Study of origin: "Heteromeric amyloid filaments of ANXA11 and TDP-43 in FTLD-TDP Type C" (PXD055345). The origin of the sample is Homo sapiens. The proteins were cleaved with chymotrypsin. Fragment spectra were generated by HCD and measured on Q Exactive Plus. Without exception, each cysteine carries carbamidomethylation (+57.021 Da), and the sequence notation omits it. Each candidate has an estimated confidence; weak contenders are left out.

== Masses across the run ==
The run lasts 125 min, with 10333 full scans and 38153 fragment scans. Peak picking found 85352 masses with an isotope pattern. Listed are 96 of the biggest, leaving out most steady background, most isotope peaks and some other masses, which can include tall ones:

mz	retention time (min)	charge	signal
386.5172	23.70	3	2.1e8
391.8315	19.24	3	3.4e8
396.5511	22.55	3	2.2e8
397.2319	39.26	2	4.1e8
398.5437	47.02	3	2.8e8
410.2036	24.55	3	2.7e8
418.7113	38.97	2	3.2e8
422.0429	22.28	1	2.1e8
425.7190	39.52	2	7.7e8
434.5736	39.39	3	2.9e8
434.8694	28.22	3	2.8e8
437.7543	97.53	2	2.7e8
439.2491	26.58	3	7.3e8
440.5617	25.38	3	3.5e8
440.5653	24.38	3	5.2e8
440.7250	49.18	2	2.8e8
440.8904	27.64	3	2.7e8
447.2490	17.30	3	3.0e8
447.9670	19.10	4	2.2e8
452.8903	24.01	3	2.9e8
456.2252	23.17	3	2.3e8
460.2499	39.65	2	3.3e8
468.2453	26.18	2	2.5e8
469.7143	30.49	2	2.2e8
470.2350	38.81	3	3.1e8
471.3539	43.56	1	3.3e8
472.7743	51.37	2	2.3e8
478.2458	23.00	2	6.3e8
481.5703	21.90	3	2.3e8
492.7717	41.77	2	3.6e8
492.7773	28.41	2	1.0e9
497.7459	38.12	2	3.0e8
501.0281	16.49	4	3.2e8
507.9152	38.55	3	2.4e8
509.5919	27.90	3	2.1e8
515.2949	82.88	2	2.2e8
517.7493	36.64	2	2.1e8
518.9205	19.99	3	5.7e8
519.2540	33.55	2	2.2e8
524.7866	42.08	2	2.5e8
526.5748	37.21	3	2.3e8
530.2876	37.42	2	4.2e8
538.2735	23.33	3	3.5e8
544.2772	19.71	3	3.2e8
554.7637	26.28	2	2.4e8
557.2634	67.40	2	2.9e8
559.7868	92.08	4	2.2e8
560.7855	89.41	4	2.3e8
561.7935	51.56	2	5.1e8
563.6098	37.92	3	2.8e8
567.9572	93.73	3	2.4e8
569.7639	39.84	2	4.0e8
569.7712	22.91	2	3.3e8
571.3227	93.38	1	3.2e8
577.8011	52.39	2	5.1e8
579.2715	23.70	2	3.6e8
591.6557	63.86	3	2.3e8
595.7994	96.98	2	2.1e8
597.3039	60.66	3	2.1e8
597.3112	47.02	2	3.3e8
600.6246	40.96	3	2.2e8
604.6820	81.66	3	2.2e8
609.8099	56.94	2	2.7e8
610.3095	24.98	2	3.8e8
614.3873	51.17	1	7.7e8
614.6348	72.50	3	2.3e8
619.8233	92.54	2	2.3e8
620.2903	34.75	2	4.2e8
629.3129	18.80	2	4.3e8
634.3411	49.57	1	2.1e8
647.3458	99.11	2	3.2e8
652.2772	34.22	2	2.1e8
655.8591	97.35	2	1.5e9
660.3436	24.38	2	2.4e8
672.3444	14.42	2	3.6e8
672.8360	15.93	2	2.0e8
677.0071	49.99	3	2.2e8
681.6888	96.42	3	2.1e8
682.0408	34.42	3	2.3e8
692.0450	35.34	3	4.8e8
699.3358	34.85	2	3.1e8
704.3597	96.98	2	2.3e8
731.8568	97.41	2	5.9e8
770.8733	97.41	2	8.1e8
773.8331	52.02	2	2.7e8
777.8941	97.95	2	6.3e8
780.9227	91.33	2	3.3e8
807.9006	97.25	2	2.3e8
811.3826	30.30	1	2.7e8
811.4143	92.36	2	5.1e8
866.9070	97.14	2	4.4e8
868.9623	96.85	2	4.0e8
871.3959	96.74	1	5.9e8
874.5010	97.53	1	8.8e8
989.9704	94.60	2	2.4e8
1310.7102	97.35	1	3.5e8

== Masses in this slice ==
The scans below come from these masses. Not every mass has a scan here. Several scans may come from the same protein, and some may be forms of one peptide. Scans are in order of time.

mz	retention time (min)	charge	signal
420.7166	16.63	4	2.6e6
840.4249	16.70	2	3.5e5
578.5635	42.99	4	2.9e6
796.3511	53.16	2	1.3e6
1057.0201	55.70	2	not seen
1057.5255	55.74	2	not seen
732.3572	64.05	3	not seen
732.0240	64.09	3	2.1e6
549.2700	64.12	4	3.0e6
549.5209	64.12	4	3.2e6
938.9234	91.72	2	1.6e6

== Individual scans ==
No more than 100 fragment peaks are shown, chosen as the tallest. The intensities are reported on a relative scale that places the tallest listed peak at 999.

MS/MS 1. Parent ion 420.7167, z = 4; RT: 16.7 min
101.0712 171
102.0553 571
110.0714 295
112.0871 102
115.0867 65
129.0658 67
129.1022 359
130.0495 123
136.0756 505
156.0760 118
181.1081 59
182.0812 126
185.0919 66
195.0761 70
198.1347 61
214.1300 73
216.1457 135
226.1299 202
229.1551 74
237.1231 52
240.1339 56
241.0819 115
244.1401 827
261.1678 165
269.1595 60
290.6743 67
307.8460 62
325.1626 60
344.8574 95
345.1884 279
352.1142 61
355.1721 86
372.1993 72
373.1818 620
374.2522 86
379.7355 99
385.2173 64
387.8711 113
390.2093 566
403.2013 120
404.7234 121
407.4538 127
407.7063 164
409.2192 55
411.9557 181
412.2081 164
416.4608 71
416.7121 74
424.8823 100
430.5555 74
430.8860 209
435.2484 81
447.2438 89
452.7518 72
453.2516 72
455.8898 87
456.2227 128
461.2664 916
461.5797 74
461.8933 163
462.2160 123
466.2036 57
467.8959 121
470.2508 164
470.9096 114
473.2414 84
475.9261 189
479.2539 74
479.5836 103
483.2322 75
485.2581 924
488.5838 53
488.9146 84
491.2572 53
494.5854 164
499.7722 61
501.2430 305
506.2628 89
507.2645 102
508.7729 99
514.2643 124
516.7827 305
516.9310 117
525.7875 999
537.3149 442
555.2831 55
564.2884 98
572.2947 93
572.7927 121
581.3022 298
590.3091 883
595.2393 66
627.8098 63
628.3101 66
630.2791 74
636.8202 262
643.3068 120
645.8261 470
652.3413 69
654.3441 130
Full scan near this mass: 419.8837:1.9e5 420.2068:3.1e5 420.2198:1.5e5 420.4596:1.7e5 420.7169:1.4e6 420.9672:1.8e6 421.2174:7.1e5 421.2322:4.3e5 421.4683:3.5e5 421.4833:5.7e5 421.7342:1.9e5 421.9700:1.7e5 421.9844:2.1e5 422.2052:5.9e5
Ranked matches:
#1 RSEQEELRDKRAY, probability 99%
From: Protein KRI1 homolog (KRI1, Q8N9T8)
Labelled peaks:
- 525.7875: y8++
- 461.2664: y7++
- 590.3091: y9++
- 244.1401: b2
- 373.1818: b3
- 102.0553: imm(E)
- 136.0756: imm(Y)
- 645.8261: y10-NH3++
- 537.3149: y4
- 501.2430: b4
- 516.7827: y8-H2O++
- 581.3022: y9-H2O++
- 345.1884: a3
- 226.1299: b2-H2O
- 101.0712: imm(Q)
- 216.1457: a2
- 654.3441: y10++
- 182.0812: y1
- 514.2643: internal ELRD
- 404.7234: y6++
- 112.0871: imm(R-NH3)
- 355.1721: b3-H2O
- 483.2322: b4-H2O
- 630.2791: b5
- 416.7121: p-NH3++++ M+1
- 453.2516: y7-NH3++ M+1
- 452.7518: y7-NH3++
- 416.4608: p-NH3++++
- 652.3413: y5
- 628.3101: b10-NH3++ M+1
- 385.2173: internal LRD
- 627.8098: b10-NH3++
- 307.8460: y7+++
- 269.1595: y4++
- 409.2192: y3

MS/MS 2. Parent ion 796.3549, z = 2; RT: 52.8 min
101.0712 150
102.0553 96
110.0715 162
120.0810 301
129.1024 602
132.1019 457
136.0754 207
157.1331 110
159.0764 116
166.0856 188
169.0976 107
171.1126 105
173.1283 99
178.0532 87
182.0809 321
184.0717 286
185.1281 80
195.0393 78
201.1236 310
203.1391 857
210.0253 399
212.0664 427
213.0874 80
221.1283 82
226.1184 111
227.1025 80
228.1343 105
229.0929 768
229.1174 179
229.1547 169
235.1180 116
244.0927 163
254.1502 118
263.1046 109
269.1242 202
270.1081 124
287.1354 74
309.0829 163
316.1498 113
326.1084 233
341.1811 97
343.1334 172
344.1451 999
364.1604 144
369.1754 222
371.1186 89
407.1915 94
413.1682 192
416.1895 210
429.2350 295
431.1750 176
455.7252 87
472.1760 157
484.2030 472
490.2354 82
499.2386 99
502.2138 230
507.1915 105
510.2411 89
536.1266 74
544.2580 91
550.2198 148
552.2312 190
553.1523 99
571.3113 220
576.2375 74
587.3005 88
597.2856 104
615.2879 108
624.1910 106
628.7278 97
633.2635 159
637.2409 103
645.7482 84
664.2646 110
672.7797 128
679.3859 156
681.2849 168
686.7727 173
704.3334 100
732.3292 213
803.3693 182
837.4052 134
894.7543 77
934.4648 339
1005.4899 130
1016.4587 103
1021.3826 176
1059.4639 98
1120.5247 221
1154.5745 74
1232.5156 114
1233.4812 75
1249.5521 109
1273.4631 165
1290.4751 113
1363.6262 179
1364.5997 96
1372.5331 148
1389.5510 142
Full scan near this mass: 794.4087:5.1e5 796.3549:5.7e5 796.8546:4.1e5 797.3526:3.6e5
Ranked matches:
#1 NNNEDAPHEPDGVAL, probability 99%
From: Cytoplasmic dynein 1 intermediate chain 2 (DYNC1I2, Q13409) (or a close relative)
Labelled peaks:
- 203.1391: y2
- 229.0929: b2
- 132.1019: y1
- 212.0664: b2-NH3
- 934.4648: y9
- 326.1084: b3-NH3
- 369.1754: internal PDGV
- 1120.5247: y11
- 571.3113: y6
- 1363.6262: y13
- 1021.3826: b9
- 686.7727: b13-NH3++
- 343.1334: b3
- 1273.4631: b12-NH3
- 110.0715: imm(H)
- 633.2635: internal PHEPDG
- 472.1760: b4
- 1372.5331: b13-NH3
- 364.1604: internal PHE
- 1389.5510: b13
- 837.4052: y8
- 1005.4899: y10
- 270.1081: internal PDG
- 1290.4751: b12
- 1249.5521: y12
- 228.1343: internal GVA
- 637.2409: b12-NH3++
- 102.0553: imm(E)
- 645.7482: b12++
- 185.1281: y2-H2O
- 1233.4812: b11
- 576.2375: internal PHEPD

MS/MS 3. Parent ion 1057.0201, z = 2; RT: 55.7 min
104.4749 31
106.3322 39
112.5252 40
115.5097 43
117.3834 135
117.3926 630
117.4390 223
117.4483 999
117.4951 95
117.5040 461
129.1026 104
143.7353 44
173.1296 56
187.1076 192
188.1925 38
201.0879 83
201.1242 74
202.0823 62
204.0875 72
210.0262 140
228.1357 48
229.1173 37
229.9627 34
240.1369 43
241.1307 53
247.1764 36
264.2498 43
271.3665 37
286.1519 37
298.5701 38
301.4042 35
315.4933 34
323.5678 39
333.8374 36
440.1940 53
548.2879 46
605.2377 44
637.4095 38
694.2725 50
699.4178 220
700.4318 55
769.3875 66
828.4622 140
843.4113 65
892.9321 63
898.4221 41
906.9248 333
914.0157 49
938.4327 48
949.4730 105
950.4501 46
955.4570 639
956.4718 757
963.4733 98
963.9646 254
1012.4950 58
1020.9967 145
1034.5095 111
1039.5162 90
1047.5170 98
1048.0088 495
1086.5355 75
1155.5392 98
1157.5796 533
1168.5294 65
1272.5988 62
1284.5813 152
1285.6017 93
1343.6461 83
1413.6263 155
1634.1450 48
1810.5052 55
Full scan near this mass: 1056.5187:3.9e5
Ranked matches:
#1 AEINANRADAEEEAATRIPA picked at isotope +1, probability 99%
From: Cytoplasmic dynein 1 intermediate chain 2 (DYNC1I2, Q13409)
Labelled peaks:
- 956.4718: y18++
- 955.4570: b9
- 1157.5796: y11
- 1048.0088: p-NH3++
- 906.9248: b17++
- 699.4178: y7
- 187.1076: y2
- 1413.6263: b13
- 1284.5813: b12
- 1020.9967: y19++
- 828.4622: y8
- 963.4733: b18++
- 1047.5170: p-H2O++
- 1155.5392: b11
- 1343.6461: y13
- 201.0879: b2
- 1086.5355: y10
- 769.3875: b7
- 1272.5988: y12
- 1012.4950: y19-NH3++
- 938.4327: b9-NH3
- 228.1357: internal IN
- 898.4221: b17-NH3++

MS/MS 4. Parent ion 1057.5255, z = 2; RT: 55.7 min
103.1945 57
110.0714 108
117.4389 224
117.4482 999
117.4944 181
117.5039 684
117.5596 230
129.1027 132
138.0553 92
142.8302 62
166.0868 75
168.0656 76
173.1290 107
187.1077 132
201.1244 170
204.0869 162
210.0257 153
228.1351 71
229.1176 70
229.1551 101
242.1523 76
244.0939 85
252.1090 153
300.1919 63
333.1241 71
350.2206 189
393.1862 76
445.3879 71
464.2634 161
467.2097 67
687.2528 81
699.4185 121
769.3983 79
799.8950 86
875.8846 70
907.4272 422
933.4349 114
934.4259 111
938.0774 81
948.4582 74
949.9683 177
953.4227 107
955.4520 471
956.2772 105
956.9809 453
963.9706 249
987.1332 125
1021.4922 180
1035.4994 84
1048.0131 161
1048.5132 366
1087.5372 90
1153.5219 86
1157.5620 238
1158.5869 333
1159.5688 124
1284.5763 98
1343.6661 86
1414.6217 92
Ranked matches:
#1 AEINANRADAEEEAATRIPA picked at isotope +2, probability 90%
From: Cytoplasmic dynein 1 intermediate chain 2 (DYNC1I2, Q13409)
Labelled peaks:
- 955.4520: b9
- 1048.5132: p-NH3++ M+1
- 1157.5620: y11
- 1048.0131: p-NH3++
- 187.1077: y2
- 699.4185: y7
- 1284.5763: b12
- 1343.6661: y13
- 769.3983: b7
- 300.1919: y3

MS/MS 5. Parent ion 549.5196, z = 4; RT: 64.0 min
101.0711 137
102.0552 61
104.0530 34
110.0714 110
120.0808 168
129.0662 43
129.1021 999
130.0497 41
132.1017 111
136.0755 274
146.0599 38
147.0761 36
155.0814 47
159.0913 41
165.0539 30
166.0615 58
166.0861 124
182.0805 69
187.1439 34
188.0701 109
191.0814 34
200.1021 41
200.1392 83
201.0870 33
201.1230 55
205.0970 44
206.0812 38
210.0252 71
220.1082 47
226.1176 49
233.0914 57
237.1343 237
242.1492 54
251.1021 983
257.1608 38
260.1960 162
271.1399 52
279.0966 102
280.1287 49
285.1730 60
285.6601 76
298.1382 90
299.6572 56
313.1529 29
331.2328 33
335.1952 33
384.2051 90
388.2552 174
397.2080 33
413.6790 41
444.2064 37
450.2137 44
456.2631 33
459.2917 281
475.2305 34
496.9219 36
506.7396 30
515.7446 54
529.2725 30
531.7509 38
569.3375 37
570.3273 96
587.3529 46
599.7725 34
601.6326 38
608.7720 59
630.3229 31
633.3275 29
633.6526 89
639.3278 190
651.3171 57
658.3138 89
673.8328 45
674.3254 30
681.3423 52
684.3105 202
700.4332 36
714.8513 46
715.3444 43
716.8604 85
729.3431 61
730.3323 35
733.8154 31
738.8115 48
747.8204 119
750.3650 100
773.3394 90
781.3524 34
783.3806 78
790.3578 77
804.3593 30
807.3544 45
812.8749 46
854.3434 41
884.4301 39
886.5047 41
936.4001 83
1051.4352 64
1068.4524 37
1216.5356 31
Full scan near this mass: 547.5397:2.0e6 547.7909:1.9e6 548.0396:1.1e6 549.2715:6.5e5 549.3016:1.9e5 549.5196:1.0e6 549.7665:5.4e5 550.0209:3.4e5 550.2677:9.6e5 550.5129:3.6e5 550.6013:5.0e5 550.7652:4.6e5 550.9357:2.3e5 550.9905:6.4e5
Ranked matches:
#1 DYSGRDLEDKEGEIQAGAKL picked at isotope +1, probability 99%
From: Cytoplasmic dynein 1 intermediate chain 2 (DYNC1I2, Q13409)
Labelled peaks:
- 251.1021: a2
- 459.2917: y5
- 136.0755: imm(Y)
- 639.3278: y18+++
- 388.2552: y4
- 260.1960: y2
- 101.0711: imm(Q)
- 747.8204: b13++
- 132.1017: y1
- 279.0966: b2
- 570.3273: y6-NH3
- 936.4001: b8
- 1051.4352: b9
- 102.0552: imm(E)
- 738.8115: b13-H2O++
- 587.3529: y6
- 807.3544: b7
- 200.1021: internal AGA
- 886.5047: y9
- 257.1608: internal GAK
- 444.2064: internal KEGE
- 700.4332: y7
- 331.2328: y3
- 804.3593: b14++

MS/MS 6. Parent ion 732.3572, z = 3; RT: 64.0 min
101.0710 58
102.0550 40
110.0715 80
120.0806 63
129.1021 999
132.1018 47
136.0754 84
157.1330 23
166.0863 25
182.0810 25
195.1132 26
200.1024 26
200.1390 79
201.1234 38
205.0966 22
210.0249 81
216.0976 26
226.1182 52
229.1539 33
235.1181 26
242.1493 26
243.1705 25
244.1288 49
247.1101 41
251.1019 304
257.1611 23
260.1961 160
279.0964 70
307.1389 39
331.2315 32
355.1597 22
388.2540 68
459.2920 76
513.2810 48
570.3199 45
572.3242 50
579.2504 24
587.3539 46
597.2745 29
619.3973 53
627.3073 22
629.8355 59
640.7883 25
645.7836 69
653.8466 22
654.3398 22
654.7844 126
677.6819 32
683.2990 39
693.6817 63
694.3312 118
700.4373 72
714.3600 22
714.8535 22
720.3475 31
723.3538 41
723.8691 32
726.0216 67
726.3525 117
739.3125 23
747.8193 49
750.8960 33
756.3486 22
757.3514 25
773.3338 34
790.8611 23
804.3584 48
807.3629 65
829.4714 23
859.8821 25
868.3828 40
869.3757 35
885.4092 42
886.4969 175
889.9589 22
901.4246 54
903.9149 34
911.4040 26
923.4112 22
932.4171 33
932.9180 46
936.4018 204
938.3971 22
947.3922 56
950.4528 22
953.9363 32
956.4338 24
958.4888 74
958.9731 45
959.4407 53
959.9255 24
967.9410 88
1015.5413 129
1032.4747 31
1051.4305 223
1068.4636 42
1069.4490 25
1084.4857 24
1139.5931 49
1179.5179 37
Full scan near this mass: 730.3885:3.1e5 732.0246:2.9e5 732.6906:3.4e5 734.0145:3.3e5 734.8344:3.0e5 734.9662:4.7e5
Ranked matches:
#1 DYSGRDLEDKEGEIQAGAKL picked at isotope +1, probability 99%
From: Cytoplasmic dynein 1 intermediate chain 2 (DYNC1I2, Q13409)
Labelled peaks:
- 251.1019: a2
- 1051.4305: b9
- 936.4018: b8
- 886.4969: y9
- 260.1961: y2
- 1015.5413: y10
- 654.7844: b11++
- 726.3525: p-NH3+++
- 967.9410: b18++
- 136.0754: imm(Y)
- 200.1390: internal AK
- 459.2920: y5
- 958.4888: y18++
- 700.4373: y7
- 279.0964: b2
- 645.7836: b11-H2O++
- 388.2540: y4
- 726.0216: p-H2O+++
- 807.3629: b7
- 693.6817: y19+++
- 629.8355: y12++
- 101.0710: imm(Q)
- 572.3242: y11++
- 747.8193: b13++
- 244.1288: internal DK
- 804.3584: b14++
- 132.1018: y1
- 587.3539: y6
- 932.9180: b17++ M+1
- 570.3199: y6-NH3
- 868.3828: b15++
- 102.0550: imm(E)
- 683.2990: b12++
- 1179.5179: b10
- 903.9149: b16++
- 750.8960: y14++
- 932.4171: b17++
- 331.2315: y3
- 200.1024: internal QA
- 242.1493: internal IQ
- 859.8821: b15-NH3++
- 243.1705: y2-NH3
- 579.2504: b5
- 739.3125: b13-NH3++
- 829.4714: y8
- 257.1611: internal GAK
- 923.4112: b17-H2O++

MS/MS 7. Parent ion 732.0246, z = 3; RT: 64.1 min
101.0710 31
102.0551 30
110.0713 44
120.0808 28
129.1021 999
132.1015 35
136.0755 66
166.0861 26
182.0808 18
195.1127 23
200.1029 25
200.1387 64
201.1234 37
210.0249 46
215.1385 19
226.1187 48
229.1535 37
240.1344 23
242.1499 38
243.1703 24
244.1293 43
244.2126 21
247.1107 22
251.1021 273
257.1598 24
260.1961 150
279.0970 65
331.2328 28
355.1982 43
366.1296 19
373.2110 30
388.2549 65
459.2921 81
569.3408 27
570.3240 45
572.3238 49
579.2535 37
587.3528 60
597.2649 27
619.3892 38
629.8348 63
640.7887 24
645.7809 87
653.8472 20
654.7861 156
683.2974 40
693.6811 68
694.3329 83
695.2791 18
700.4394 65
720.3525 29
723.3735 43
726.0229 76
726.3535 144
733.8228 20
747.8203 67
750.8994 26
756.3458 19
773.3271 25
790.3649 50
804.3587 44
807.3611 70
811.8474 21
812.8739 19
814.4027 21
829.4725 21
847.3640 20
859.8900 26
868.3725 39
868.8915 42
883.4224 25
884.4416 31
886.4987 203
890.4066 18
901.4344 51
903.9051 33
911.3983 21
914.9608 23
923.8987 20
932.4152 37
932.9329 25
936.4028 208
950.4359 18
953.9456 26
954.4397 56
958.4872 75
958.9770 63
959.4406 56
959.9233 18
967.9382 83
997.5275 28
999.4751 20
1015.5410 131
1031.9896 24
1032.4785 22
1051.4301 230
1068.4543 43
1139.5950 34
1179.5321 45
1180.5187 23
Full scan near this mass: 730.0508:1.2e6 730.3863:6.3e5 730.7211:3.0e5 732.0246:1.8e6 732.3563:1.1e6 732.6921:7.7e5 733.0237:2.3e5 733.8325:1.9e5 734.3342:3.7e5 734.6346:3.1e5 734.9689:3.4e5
Ranked matches:
#1 DYSGRDLEDKEGEIQAGAKL, probability 99%
From: Cytoplasmic dynein 1 intermediate chain 2 (DYNC1I2, Q13409)
Labelled peaks:
- 251.1021: a2
- 1051.4301: b9
- 936.4028: b8
- 886.4987: y9
- 654.7861: b11++
- 260.1961: y2
- 726.3535: p-NH3+++
- 1015.5410: y10
- 645.7809: b11-H2O++
- 967.9382: b18++
- 459.2921: y5
- 726.0229: p-H2O+++
- 958.4872: y18++
- 807.3611: b7
- 693.6811: y19+++
- 747.8203: b13++
- 136.0755: imm(Y)
- 700.4394: y7
- 388.2549: y4
- 279.0970: b2
- 200.1387: internal AK
- 629.8348: y12++
- 587.3528: y6
- 572.3238: y11++
- 570.3240: y6-NH3
- 1179.5321: b10
- 804.3587: b14++
- 244.1293: internal DK
- 683.2974: b12++
- 242.1499: internal IQ
- 579.2535: b5
- 932.4152: b17++
- 132.1015: y1
- 903.9051: b16++
- 101.0710: imm(Q)
- 102.0551: imm(E)
- 997.5275: y10-H2O
- 331.2328: y3
- 750.8994: y14++
- 200.1029: internal QA
- 257.1598: internal GAK
- 1031.9896: b19++
- 243.1703: y2-NH3
- 829.4725: y8
- 923.8987: b17-NH3++
- 366.1296: b3

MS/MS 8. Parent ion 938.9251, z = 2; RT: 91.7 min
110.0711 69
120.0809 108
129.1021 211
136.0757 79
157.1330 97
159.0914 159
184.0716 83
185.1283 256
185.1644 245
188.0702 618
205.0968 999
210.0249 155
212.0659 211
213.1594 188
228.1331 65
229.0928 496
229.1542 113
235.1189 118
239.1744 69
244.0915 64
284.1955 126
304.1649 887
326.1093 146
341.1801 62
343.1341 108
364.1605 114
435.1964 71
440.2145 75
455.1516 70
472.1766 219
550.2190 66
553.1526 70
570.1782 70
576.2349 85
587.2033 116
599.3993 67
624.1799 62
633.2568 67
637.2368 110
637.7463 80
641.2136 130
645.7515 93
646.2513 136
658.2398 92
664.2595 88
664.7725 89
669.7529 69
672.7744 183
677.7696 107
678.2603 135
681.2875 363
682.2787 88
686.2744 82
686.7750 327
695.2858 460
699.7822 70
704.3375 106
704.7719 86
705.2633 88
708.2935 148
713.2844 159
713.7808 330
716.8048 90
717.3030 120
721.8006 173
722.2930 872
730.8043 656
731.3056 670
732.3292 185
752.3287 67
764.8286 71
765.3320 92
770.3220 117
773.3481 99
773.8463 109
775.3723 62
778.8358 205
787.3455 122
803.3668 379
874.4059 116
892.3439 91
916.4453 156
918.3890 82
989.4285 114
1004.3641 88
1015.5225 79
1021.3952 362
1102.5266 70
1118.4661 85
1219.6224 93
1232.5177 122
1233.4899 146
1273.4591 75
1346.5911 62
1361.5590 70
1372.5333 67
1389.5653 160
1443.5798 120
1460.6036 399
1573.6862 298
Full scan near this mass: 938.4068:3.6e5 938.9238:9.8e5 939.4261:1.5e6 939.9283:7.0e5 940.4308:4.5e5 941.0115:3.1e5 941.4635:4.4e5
Against scan 2, this peptide measures about 285.14 Da heavier. The peaks in common include that scan's b2, b3, b4, b9, b12++ and b13.
Ranked matches:
#1 NNNEDAPHEPDGVALVW, probability 99%
From: Cytoplasmic dynein 1 intermediate chain 2 (DYNC1I2, Q13409) (or a close relative)
Labelled peaks:
- 205.0968: y1
- 304.1649: y2
- 722.2930: b14-NH3++
- 731.3056: b14++ M+1
- 730.8043: b14++
- 229.0928: b2
- 695.2858: b13++
- 1460.6036: b14
- 1021.3952: b9
- 686.7750: b13-NH3++
- 1573.6862: b15
- 185.1283: internal AL
- 185.1644: internal LV-CO
- 472.1766: b4
- 212.0659: b2-NH3
- 778.8358: b15-NH3++
- 213.1594: internal LV
- 721.8006: b14-H2O++
- 1389.5653: b13
- 159.0914: imm(W)
- 326.1093: b3-NH3
- 646.2513: b12++ M+1
- 641.2136: b6-NH3
- 284.1955: internal VAL
- 787.3455: b15++
- 1443.5798: b14-NH3
- 235.1189: internal PH
- 587.2033: b5
- 364.1605: internal PHE
- 637.2368: b12-NH3++
- 343.1341: b3
- 157.1330: internal AL-CO
- 645.7515: b12++
- 658.2398: b6
- 1004.3641: b9-NH3
- 686.2744: b13-H2O++
- 440.2145: internal PDGVA
- 1273.4591: b12-NH3
- 435.1964: internal APHE
- 570.1782: b5-NH3
- 455.1516: b4-NH3
- 110.0711: imm(H)
- 1372.5333: b13-NH3
- 228.1331: internal GVA
- 244.0915: internal NE

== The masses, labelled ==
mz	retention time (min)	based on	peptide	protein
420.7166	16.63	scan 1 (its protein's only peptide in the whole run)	RSEQEELRDKRAY	KRI1 (rests on one peptide)
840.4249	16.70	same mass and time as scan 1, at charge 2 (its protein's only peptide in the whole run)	RSEQEELRDKRAY	KRI1 (rests on one peptide)
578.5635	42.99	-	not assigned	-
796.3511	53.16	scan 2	NNNEDAPHEPDGVAL	DYNC1I2 (or a close relative)
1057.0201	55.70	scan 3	AEINANRADAEEEAATRIPA picked at isotope +1	DYNC1I2
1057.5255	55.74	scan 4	AEINANRADAEEEAATRIPA picked at isotope +2	DYNC1I2
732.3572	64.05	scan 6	DYSGRDLEDKEGEIQAGAKL picked at isotope +1	DYNC1I2
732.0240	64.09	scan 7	DYSGRDLEDKEGEIQAGAKL	DYNC1I2
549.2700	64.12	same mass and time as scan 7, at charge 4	DYSGRDLEDKEGEIQAGAKL	DYNC1I2
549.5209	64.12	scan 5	DYSGRDLEDKEGEIQAGAKL picked at isotope +1	DYNC1I2
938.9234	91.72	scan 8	NNNEDAPHEPDGVALVW	DYNC1I2 (or a close relative)

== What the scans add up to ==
- Scans 2, 3, 4, 5, 6, 7 and 8: 4 peptides of Cytoplasmic dynein 1 intermediate chain 2 (DYNC1I2, Q13409). These scans cover residues 246-265, 300-316 and 619-638 of its 638 residues. 2 of the peptides could also come from a close relative.